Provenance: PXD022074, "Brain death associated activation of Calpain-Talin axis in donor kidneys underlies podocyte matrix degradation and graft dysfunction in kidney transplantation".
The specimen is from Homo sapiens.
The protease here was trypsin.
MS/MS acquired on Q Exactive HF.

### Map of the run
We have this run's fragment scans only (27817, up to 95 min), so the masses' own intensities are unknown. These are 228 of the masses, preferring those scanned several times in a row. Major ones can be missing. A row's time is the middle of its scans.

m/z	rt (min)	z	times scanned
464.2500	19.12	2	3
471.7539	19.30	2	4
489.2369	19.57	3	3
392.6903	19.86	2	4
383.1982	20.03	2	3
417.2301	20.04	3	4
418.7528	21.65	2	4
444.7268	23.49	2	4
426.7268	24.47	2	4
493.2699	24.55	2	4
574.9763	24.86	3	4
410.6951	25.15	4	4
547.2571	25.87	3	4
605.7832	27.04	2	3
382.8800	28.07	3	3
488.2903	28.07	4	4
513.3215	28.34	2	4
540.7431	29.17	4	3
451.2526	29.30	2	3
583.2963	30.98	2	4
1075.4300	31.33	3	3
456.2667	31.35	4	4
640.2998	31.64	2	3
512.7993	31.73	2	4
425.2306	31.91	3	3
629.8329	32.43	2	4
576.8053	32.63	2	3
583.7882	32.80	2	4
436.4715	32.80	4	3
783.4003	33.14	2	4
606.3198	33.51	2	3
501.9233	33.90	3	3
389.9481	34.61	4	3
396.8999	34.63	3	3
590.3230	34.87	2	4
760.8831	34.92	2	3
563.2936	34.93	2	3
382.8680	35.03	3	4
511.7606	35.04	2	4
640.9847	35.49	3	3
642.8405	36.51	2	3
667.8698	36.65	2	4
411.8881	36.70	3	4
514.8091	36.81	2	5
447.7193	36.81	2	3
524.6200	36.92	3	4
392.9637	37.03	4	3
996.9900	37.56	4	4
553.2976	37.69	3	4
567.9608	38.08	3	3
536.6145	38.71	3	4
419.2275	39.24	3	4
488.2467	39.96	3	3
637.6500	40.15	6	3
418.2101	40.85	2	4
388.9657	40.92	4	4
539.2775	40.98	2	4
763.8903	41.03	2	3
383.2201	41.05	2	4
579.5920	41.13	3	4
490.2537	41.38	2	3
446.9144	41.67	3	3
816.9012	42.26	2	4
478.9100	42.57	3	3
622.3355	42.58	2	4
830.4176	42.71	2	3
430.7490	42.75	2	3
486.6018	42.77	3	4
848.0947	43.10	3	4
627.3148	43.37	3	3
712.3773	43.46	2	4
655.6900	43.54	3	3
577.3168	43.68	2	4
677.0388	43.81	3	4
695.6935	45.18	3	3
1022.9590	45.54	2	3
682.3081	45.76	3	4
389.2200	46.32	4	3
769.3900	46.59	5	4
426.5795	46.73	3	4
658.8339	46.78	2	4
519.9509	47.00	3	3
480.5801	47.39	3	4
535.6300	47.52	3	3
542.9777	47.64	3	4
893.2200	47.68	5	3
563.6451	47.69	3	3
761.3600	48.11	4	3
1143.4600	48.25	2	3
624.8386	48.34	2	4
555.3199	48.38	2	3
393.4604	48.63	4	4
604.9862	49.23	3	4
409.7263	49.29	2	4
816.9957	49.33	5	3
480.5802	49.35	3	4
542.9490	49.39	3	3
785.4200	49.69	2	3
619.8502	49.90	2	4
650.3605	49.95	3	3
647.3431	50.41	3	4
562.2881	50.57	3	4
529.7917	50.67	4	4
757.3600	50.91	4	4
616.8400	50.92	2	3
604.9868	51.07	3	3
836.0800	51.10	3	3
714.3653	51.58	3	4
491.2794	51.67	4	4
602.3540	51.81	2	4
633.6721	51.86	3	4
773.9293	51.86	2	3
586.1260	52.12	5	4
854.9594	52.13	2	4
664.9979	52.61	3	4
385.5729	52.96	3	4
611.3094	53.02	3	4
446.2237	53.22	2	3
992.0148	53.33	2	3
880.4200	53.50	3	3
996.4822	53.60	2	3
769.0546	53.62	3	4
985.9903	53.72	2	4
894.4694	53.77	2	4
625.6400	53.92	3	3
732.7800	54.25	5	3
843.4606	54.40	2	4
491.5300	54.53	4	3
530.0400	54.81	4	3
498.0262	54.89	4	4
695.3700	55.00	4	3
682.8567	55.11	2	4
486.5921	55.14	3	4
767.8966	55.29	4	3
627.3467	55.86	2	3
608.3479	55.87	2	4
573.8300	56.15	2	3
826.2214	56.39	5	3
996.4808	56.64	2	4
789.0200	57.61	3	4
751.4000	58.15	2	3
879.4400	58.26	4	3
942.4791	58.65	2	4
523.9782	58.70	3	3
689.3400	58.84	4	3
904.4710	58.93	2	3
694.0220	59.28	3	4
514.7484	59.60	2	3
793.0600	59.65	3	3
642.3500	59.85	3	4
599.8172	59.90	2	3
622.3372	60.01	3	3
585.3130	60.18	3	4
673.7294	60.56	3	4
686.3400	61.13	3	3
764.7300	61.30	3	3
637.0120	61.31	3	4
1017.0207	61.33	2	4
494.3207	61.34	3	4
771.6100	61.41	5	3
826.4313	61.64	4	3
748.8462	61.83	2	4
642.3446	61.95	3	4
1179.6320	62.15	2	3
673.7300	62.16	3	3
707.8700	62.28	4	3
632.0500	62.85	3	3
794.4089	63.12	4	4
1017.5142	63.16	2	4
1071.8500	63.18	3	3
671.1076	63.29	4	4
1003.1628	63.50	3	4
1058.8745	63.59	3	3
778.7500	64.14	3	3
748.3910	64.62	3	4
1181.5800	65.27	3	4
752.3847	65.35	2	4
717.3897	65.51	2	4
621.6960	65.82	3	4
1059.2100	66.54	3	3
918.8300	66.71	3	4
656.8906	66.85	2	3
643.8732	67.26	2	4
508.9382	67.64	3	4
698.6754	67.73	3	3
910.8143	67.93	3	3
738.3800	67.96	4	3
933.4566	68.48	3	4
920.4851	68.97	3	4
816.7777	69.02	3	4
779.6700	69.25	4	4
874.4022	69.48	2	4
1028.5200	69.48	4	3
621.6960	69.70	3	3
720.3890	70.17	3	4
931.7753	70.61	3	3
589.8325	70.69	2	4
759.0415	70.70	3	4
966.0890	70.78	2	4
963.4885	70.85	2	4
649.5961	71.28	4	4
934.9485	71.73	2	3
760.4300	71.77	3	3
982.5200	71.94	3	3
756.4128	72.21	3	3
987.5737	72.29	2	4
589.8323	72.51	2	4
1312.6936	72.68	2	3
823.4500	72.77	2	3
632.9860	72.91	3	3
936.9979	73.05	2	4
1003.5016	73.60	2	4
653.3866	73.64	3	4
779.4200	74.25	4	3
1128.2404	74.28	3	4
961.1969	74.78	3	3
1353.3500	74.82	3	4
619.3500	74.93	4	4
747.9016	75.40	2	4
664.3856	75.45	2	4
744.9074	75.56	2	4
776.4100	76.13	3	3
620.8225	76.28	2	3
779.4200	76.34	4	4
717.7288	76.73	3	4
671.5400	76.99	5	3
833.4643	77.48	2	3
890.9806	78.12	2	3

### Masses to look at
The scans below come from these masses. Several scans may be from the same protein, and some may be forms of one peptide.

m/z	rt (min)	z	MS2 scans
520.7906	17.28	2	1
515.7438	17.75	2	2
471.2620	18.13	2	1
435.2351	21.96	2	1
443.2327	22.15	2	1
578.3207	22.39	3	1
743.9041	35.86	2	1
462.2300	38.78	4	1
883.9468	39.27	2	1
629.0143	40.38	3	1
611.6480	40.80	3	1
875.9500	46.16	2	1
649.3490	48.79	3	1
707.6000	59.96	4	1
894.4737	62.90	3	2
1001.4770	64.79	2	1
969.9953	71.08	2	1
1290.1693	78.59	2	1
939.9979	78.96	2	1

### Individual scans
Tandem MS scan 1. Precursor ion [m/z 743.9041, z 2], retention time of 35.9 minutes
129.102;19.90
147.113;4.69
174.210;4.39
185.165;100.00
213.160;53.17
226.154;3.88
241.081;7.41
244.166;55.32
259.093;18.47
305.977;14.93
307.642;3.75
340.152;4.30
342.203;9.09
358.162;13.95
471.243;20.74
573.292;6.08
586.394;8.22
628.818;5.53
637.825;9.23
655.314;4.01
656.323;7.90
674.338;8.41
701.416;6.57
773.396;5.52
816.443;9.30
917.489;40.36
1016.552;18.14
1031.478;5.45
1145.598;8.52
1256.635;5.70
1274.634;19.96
First choice: LVEEVTDDKTLPK (almost certain)
Marked peaks: 129.102: y1-H2O+ | 147.113: y1+ | 185.165: a2+ | 213.160: b2+ | 226.154: y2-H2O+ | 241.081: int. EE-H2O | 244.166: y2+ | 259.093: int. EE | 340.152: int. VEE-H2O | 342.203: b3+ | 358.162: int. VEE | 471.243: b4+ | 586.394: y5+ | 628.818: y11-H2O++ | 637.825: y11++ | 701.416: y6+ | 816.443: y7+ | 917.489: y8+ | 1016.552: y9+ | 1145.598: y10+ | 1256.635: y11-H2O+ | 1274.634: y11+

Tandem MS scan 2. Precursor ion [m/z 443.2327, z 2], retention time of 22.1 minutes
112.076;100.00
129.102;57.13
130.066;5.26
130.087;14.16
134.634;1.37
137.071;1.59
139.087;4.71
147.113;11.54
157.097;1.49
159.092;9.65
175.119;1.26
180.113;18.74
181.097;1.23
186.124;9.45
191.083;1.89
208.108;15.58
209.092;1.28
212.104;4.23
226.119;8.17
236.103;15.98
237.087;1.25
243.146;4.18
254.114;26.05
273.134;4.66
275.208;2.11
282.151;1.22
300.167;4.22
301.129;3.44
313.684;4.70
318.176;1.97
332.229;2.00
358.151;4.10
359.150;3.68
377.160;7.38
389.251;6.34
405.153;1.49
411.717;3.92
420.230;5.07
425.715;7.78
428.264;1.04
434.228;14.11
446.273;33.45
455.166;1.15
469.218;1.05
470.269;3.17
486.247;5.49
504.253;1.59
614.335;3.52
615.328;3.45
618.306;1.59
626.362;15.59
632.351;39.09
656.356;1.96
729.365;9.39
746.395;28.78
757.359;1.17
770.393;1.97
First choice: (ac)-PNWGGGKK (almost certain)
Marked peaks: 112.076: a1+ | 129.102: y1-H2O+ | 130.087: y1-NH3+ | 147.113: y1+ | 159.092: imm. W | 186.124: int. GK | 226.119: a2+ | 236.103: b2-H2O+ | 237.087: b2-NH3+ | 243.146: int. GGK | 254.114: b2+ | 273.134: int. NW-CO | 275.208: y2+ | 300.167: int. GGGK | 301.129: int. NW | 332.229: y3+ | 358.151: int. NWG | 389.251: y4+ | 434.228: p-H2O++ | 446.273: y5+ | 615.328: y6-NH3+ | 632.351: y6+ | 729.365: y7-NH3+ | 746.395: y7+

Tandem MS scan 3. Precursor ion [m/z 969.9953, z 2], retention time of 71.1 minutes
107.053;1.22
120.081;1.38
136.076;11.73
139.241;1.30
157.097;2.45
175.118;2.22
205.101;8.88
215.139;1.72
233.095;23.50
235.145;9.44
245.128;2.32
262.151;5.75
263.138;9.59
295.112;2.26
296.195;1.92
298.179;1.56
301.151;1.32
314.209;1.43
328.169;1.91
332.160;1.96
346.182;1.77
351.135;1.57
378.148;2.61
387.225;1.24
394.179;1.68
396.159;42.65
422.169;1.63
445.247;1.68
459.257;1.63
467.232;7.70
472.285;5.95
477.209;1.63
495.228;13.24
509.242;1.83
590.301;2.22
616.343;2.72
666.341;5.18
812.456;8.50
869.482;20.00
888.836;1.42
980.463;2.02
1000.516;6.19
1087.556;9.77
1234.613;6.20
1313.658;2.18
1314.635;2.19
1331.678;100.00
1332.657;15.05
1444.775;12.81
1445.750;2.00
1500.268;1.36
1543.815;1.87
First choice: TMYVLPFSMGPVGSPLSR (almost certain)
Marked peaks: 120.081: imm. F | 136.076: imm. Y | 157.097: int. VG | 175.118: y1+ | 205.101: a2+ | 233.095: b2+ | 235.145: int. YV-CO | 245.128: y2-NH3+ | 262.151: y2+ | 263.138: int. YV | 295.112: int. MY | 332.160: int. PFS | 378.148: b3-H2O+ | 394.179: int. MYV | 396.159: b3+ | 467.232: a4+ | 472.285: y4+ | 477.209: b4-H2O+ | 495.228: b4+ | 590.301: b5-H2O+ | 616.343: y6+ | 666.341: y13++ | 812.456: y8+ | 869.482: y9+ | 1000.516: y10+ | 1087.556: y11+ | 1234.613: y12+ | 1313.658: y13-H2O+ | 1314.635: y13-NH3+ | 1331.678: y13+ | 1444.775: y14+ | 1543.815: y15+

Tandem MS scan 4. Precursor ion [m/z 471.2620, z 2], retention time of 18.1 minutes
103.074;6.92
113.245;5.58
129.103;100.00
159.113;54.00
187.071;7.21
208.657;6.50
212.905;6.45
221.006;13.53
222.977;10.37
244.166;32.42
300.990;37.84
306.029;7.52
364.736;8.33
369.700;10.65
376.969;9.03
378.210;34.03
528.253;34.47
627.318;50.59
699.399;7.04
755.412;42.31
First choice: SVKVEHSR (highly likely)
Marked peaks: 159.113: a2+ | 369.700: y6-NH3++ | 378.210: y6++ | 528.253: y4+ | 627.318: y5+ | 755.412: y6+

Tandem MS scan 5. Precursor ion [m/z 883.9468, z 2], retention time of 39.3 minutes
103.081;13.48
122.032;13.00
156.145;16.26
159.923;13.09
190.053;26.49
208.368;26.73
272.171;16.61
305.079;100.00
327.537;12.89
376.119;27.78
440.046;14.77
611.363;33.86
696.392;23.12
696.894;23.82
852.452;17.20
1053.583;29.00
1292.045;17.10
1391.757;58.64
First choice: (ac)-M(ox)DAPGALAQTAAPGPGRK (highly likely)
Marked peaks: 190.053: b1+ | 305.079: b2+ | 376.119: b3+ | 611.363: y6+ | 696.392: y15++ | 696.894: y15++ 13C | 1053.583: y11+ | 1391.757: y15+

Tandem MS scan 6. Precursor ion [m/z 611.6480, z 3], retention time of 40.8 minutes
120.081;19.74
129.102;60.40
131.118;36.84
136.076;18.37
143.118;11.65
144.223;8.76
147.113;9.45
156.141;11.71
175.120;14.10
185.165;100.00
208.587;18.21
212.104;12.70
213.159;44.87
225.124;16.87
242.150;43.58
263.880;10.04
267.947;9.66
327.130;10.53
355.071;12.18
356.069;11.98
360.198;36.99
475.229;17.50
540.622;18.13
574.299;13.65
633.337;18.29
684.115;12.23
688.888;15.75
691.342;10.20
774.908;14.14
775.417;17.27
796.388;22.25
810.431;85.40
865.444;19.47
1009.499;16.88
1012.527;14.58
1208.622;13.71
First choice: IQPNDGPVFYKVDGQR (almost certain)
Marked peaks: 120.081: imm. F | 136.076: imm. Y | 175.120: y1+ | 225.124: b2-NH3+ | 242.150: b2+ | 327.130: int. PND | 360.198: y3+ | 475.229: y4+ | 574.299: y5+ | 633.337: y11++ | 796.388: y14++ | 865.444: y7+ | 1012.527: y8+ | 1208.622: y10+

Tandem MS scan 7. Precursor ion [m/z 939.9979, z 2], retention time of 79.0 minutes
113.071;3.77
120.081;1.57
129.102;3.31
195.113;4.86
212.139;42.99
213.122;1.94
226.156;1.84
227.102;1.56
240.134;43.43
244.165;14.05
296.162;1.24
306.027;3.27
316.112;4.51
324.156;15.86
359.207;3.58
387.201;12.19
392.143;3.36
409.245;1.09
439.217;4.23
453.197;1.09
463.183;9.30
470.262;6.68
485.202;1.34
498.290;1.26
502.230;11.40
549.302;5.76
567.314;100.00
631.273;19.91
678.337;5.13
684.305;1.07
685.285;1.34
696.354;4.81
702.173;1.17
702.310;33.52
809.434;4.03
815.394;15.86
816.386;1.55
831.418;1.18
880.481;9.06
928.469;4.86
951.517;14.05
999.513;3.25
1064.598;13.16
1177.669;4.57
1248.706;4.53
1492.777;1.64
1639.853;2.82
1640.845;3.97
First choice: (+26)-NVFDEAILAALEPPEPK (highly likely)
Marked peaks: 113.071: a1+ | 120.081: imm. F | 129.102: y1-H2O+ | 195.113: int. PP | 212.139: a2+ | 226.156: y2-H2O+ | 227.102: int. EP | 240.134: b2+ | 244.165: y2+ | 316.112: int. DEA | 324.156: int. EPP | 359.207: a3+ | 387.201: b3+ | 392.143: int. FDE | 453.197: int. EPPE | 463.183: int. FDEA | 470.262: y4+ | 485.202: b4-NH3+ | 502.230: b4+ | 549.302: y5-H2O+ | 567.314: y5+ | 631.273: b5+ | 678.337: y6-H2O+ | 684.305: b6-H2O+ | 685.285: b6-NH3+ | 696.354: y6+ | 702.310: b6+ | 809.434: y7+ | 815.394: b7+ | 880.481: y8+ | 928.469: b8+ | 951.517: y9+ | 999.513: b9+ | 1064.598: y10+ | 1177.669: y11+ | 1248.706: y12+ | 1492.777: y14+ | 1639.853: y15+ | 1640.845: y15+ 13C

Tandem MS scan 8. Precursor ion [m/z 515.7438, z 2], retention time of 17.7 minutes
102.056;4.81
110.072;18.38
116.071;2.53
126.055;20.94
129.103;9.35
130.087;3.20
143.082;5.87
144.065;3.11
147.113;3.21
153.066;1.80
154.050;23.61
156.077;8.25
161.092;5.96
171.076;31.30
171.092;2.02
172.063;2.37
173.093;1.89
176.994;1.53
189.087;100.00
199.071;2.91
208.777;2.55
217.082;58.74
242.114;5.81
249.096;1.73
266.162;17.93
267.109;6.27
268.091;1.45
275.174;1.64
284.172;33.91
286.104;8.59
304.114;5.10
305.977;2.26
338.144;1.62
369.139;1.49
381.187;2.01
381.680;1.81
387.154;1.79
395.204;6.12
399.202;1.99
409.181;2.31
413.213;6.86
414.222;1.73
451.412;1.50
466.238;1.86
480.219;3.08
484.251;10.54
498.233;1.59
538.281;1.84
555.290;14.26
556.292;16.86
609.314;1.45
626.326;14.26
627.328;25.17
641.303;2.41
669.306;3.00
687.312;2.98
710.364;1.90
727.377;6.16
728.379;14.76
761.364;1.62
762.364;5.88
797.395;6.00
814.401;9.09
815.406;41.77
First choice: SESTAAAEHK (almost certain)
Marked peaks: 102.056: imm. E | 110.072: imm. H | 129.103: y1-H2O+ | 130.087: y1-NH3+ | 143.082: int. AA | 147.113: y1+ | 173.093: int. TA | 189.087: a2+ | 199.071: b2-H2O+ | 217.082: b2+ | 249.096: int. EH-H2O | 266.162: y2-H2O+ | 267.109: int. EH | 284.172: y2+ | 286.104: b3-H2O+ | 304.114: b3+ | 338.144: int. AEH | 387.154: b4-H2O+ | 395.204: y3-H2O+ | 409.181: int. AAEH | 413.213: y3+ | 466.238: y4-H2O+ | 484.251: y4+ | 555.290: y5+ | 626.326: y6+ | 727.377: y7+ | 814.401: y8+

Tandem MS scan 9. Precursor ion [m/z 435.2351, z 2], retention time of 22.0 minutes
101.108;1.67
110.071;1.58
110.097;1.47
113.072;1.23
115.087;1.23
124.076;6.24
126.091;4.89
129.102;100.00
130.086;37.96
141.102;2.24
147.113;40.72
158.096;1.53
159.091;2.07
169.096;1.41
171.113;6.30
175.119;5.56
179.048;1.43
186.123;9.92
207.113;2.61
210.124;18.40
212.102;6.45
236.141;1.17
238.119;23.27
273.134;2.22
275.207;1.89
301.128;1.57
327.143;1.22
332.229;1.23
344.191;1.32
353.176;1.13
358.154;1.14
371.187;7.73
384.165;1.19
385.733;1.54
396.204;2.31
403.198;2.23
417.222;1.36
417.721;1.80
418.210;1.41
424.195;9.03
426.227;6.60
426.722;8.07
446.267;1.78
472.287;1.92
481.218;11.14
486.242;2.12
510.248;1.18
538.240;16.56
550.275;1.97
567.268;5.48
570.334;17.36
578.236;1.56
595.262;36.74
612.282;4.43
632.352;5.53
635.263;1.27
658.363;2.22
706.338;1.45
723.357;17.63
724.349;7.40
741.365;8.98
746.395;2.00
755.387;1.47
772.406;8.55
Relative to scan 2, the neutral mass is about 16.00 Da lighter. The peaks in common include scan 2's y1+, y2+, y3+, y5+, y6+ and y7+. Shifted by that mass: that scan's b2+ to 238.119.
First choice: (+26)-PNWGGGKK (highly likely)
Marked peaks: 101.108: imm. K | 124.076: b1+ | 129.102: y1-H2O+ | 130.086: y1-NH3+ | 147.113: y1+ | 159.091: imm. W | 186.123: int. GK | 210.124: a2+ | 238.119: b2+ | 273.134: int. NW-CO | 275.207: y2+ | 301.128: int. NW | 332.229: y3+ | 353.176: b7-H2O++ | 396.204: a3+ | 424.195: b3+ | 426.227: p-H2O++ | 426.722: p-NH3++ | 446.267: y5+ | 481.218: b4+ | 510.248: a5+ | 538.240: b5+ | 567.268: a6+ | 578.236: b6-NH3+ | 595.262: b6+ | 632.352: y6+ | 723.357: b7+ | 746.395: y7+

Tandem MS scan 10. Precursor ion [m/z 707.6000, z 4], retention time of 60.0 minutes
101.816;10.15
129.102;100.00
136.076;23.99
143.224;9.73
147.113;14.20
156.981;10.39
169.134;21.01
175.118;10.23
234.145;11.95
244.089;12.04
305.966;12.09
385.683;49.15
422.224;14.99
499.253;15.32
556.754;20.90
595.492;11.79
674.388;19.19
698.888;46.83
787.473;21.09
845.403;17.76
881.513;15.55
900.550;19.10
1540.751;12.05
First choice: RVDFHDVQDYADNIKAQLFETSSK isolated at M+1 (highly likely)
Marked peaks: 129.102: y1-H2O+ | 136.076: imm. Y | 147.113: y1+ | 234.145: y2+ | 385.683: b6++ | 422.224: y4+ | 556.754: b9++

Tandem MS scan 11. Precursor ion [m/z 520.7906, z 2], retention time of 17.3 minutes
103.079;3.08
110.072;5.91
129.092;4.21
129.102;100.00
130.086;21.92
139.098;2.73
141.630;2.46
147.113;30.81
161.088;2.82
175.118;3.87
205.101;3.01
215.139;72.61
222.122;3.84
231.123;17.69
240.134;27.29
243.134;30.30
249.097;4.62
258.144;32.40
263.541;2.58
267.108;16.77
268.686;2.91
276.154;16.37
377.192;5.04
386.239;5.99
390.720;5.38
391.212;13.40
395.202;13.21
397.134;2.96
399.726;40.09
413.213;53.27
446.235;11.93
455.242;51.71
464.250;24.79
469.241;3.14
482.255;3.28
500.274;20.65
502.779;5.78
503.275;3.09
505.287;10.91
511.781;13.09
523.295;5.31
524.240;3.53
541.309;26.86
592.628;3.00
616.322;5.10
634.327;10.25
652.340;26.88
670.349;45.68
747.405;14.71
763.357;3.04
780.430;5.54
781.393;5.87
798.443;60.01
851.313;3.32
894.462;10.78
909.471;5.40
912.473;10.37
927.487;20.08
First choice: LEKEKHEK (almost certain)
Marked peaks: 110.072: imm. H | 129.102: y1-H2O+ | 130.086: y1-NH3+ | 147.113: y1+ | 215.139: a2+ | 243.134: b2+ | 249.097: int. HE-H2O | 258.144: y2-H2O+ | 267.108: int. HE | 276.154: y2+ | 386.239: int. KEK | 390.720: y6-H2O++ | 391.212: y6-NH3++ | 395.202: y3-H2O+ | 399.726: y6++ | 413.213: y3+ | 455.242: y7-H2O++ | 464.250: y7++ | 482.255: b4-H2O+ | 500.274: b4+ | 511.781: p-H2O++ | 523.295: y4-H2O+ | 541.309: y4+ | 652.340: y5-H2O+ | 670.349: y5+ | 780.430: y6-H2O+ | 798.443: y6+ | 894.462: b7+ | 909.471: y7-H2O+ | 927.487: y7+

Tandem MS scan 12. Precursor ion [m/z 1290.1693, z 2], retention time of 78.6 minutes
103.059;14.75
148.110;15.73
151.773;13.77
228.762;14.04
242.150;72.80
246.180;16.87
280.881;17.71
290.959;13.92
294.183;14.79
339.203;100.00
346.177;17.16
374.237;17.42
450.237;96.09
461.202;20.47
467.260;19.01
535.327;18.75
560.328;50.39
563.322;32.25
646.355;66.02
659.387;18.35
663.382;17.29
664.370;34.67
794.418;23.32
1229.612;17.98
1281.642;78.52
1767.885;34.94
First choice: QPIQITMPFTDIGTFETVWQVK (highly likely)
Marked peaks: 242.150: int. IQ | 246.180: y2+ | 339.203: b3+ | 346.177: int. ITM | 374.237: y3+ | 450.237: b4-NH3+ | 461.202: int. PFTD | 467.260: b4+ | 560.328: y4+ | 563.322: b5-NH3+ | 659.387: y5+ | 663.382: b6-H2O+ | 664.370: b6-NH3+ | 794.418: b7-H2O+ | 1281.642: p-NH3++ | 1767.885: y15+

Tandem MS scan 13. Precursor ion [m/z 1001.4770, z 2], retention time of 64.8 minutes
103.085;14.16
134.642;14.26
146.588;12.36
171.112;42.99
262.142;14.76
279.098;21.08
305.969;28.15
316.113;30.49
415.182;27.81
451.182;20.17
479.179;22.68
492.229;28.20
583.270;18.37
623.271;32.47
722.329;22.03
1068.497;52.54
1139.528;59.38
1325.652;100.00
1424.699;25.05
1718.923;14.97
First choice: VAEDYVSVAAFQVMTEDK (almost certain)
Marked peaks: 171.112: b2+ | 262.142: y2+ | 279.098: int. DY | 316.113: int. AED | 415.182: b4+ | 479.179: int. AEDY | 492.229: y4+ | 623.271: y5+ | 722.329: y6+ | 1068.497: y9+ | 1139.528: y10+ | 1325.652: y12+ | 1424.699: y13+

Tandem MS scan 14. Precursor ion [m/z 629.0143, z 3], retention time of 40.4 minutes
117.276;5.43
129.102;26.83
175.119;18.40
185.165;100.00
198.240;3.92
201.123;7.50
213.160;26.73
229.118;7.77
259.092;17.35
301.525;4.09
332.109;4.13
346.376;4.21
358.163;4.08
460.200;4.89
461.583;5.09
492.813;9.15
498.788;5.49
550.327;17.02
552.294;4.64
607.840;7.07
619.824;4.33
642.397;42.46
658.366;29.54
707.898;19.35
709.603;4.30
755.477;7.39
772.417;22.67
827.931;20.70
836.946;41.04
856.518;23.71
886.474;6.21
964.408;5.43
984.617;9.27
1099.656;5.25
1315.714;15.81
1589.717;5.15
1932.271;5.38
Relative to scan 1, this peptide measures about 398.23 Da heavier. Shared peaks include scan 1's b2+. Moved by the same mass, divided by the ion's charge: scan 1's y2+ to 642.397 (y5+ here), y5+ to 984.617 (y8+ here), y6+ to 1099.656 (y9+ here), y8+ to 1315.714 (y11+ here), y11++ to 836.946 (y14++ here).
First choice: LVEEVTDDKTLPKLER (almost certain)
Marked peaks: 175.119: y1+ | 185.165: a2+ | 201.123: int. VT | 213.160: b2+ | 229.118: int. VE | 259.092: int. EE | 332.109: int. TDD | 358.163: int. VEE | 460.200: int. TDDK | 492.813: y8++ | 550.327: y9++ | 552.294: b5-H2O+ | 607.840: y10++ | 642.397: y5+ | 658.366: y11++ | 707.898: y12++ | 755.477: y6+ | 772.417: y13++ | 827.931: y14-H2O++ | 836.946: y14++ | 856.518: y7+ | 886.474: y15++ | 984.617: y8+ | 1099.656: y9+ | 1315.714: y11+

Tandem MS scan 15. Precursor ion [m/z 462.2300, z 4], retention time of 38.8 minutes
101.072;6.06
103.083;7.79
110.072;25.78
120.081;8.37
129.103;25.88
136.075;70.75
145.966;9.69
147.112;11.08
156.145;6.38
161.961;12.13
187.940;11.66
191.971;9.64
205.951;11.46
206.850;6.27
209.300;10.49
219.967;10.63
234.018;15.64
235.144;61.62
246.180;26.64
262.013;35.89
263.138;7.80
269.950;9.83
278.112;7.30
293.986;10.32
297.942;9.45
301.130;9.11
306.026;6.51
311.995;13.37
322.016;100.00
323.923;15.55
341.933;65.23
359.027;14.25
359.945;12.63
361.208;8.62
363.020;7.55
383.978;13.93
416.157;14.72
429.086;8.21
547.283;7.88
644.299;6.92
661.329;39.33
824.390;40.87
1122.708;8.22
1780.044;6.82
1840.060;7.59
First choice: none found

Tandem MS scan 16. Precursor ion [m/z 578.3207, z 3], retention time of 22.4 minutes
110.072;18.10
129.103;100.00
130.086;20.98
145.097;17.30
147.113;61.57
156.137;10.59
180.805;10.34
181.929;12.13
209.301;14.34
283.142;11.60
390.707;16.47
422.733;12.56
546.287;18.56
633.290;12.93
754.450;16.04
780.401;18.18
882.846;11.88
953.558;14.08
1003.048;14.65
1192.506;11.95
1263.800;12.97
First choice: KRLQVEQAPHSSPGAK (highly likely)
Marked peaks: 110.072: imm. H | 129.103: y1-H2O+ | 130.086: y1-NH3+ | 147.113: y1+ | 390.707: y8++ | 546.287: y6+ | 754.450: b6+ | 780.401: y8+ | 953.558: b8+

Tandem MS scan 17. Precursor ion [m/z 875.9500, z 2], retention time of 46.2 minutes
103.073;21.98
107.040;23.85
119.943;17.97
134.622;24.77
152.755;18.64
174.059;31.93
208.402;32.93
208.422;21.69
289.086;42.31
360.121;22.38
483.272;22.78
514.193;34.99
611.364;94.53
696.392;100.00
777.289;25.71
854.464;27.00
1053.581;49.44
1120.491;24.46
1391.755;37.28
Relative to scan 5, the neutral mass is about 15.99 Da lighter. Recurring here: that scan's y6+, y11+, y15+ and y15++. Moved by the same mass: that scan's b1+ to 174.059, b2+ to 289.086, b3+ to 360.121.
First choice: (ac)-MDAPGALAQTAAPGPGRK (highly likely)
Marked peaks: 174.059: b1+ | 289.086: b2+ | 360.121: b3+ | 514.193: b5+ | 611.364: y6+ | 696.392: y15++ | 1053.581: y11+ | 1391.755: y15+

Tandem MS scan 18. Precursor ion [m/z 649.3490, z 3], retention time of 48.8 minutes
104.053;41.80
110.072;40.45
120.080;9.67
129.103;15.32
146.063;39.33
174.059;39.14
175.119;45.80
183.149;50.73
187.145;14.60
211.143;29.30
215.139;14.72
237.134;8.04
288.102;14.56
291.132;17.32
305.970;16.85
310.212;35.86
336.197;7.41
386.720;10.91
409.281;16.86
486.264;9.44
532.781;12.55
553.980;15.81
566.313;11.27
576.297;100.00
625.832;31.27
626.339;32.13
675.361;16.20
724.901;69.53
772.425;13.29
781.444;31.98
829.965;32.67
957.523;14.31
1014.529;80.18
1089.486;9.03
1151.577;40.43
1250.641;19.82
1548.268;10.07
First choice: (ac)-MNPIVVVHGGGAGPISKDR (almost certain)
Marked peaks: 104.053: imm. M | 110.072: imm. H | 146.063: a1+ | 174.059: b1+ | 175.119: y1+ | 183.149: int. PI-CO | 211.143: int. PI | 237.134: int. VH | 288.102: b2+ | 310.212: int. PIV | 386.720: y7++ | 409.281: int. PIVV | 486.264: b9-H2O++ | 576.297: y12++ | 625.832: y13++ | 626.339: y13++ 13C | 675.361: y14++ | 724.901: y15++ | 772.425: y7+ | 781.444: y16++ | 829.965: y17++ | 957.523: y10+ | 1014.529: y11+ | 1151.577: y12+ | 1250.641: y13+

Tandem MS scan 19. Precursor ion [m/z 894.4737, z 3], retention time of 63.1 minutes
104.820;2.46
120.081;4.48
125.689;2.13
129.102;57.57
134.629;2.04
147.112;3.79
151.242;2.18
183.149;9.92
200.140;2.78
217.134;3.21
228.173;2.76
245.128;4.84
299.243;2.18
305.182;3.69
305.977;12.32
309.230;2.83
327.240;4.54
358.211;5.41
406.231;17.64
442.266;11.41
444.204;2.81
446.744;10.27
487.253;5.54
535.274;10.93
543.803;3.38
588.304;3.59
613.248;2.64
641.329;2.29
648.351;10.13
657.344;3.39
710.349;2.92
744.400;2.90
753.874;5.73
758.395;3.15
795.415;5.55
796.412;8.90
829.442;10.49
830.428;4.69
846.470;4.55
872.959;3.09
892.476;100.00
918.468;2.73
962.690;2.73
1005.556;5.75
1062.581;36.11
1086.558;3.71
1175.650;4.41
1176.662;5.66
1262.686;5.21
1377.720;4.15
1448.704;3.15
First choice: KVVDNTTAKEFADSLGIPFLETSAK (almost certain)
Marked peaks: 120.081: imm. F | 129.102: y1-H2O+ | 147.112: y1+ | 200.140: y2-H2O+ | 217.134: int. PF-CO | 228.173: b2+ | 245.128: int. PF | 299.243: a3+ | 305.182: y3+ | 309.230: b3-H2O+ | 327.240: b3+ | 358.211: int. IPF | 406.231: y4+ | 442.266: b4+ | 446.744: y8++ | 487.253: int. PFLE | 535.274: y5+ | 543.803: b10++ | 588.304: int. PFLET | 648.351: y6+ | 657.344: b6+ | 710.349: b13++ | 753.874: b14++ | 758.395: b7+ | 795.415: y7+ | 829.442: b8+ | 830.428: b16-NH3++ | 892.476: y8+ | 918.468: y17-NH3++ | 1005.556: y9+ | 1062.581: y10+ | 1086.558: b10+ | 1175.650: y11+ | 1176.662: y11+ 13C | 1262.686: y12+ | 1377.720: y13+

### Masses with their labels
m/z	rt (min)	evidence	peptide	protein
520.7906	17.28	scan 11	LEKEKHEK	ASRGL1
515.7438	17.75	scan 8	SESTAAAEHK	PCK2
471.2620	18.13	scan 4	SVKVEHSR	GLYATL1 (or a close relative)
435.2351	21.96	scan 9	(+26)-PNWGGGKK	CSRP1
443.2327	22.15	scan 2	(ac)-PNWGGGKK	CSRP1
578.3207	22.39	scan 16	KRLQVEQAPHSSPGAK	HDDC3
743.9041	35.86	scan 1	LVEEVTDDKTLPK	HDDC3
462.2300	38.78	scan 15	not assigned	-
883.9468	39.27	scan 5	(ac)-M(ox)DAPGALAQTAAPGPGRK	RHOF
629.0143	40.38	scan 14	LVEEVTDDKTLPKLER	HDDC3
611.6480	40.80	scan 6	IQPNDGPVFYKVDGQR	CNRIP1
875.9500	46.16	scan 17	(ac)-MDAPGALAQTAAPGPGRK	RHOF
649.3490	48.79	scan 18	(ac)-MNPIVVVHGGGAGPISKDR	ASRGL1
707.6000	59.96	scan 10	RVDFHDVQDYADNIKAQLFETSSK isolated at M+1	RAB24
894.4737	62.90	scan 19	KVVDNTTAKEFADSLGIPFLETSAK	RAB1B (or a close relative)
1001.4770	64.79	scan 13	VAEDYVSVAAFQVMTEDK	RAB24
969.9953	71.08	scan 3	TMYVLPFSMGPVGSPLSR	PCK2
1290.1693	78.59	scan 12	QPIQITMPFTDIGTFETVWQVK	CNRIP1
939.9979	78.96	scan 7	(+26)-NVFDEAILAALEPPEPK	CDC42

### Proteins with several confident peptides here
- Scans 1, 14 and 16: 3 peptides of Guanosine-3',5'-bis(diphosphate) 3'-pyrophosphohydrolase MESH1 (HDDC3, Q8N4P3). These scans cover residues 85-116 of its 179 residues.
- Scans 3 and 8: 2 peptides of Phosphoenolpyruvate carboxykinase [GTP], mitochondrial (PCK2, Q16822). These scans cover residues 156-173 and 480-489 of its 640 residues.
- Scans 6 and 12: 2 peptides of CB1 cannabinoid receptor-interacting protein 1 (CNRIP1, Q96F85). These scans cover residues 16-31 and 103-124 of its 164 residues.
- Scans 10 and 13: 2 peptides of Ras-related protein Rab-24 (RAB24, Q969Q5). These scans cover residues 133-156 and 168-185 of its 203 residues.
- Scans 11 and 18: 2 peptides of Isoaspartyl peptidase/L-asparaginase (ASRGL1, Q7L266). These scans cover residues 1-19 and 148-155 of its 308 residues.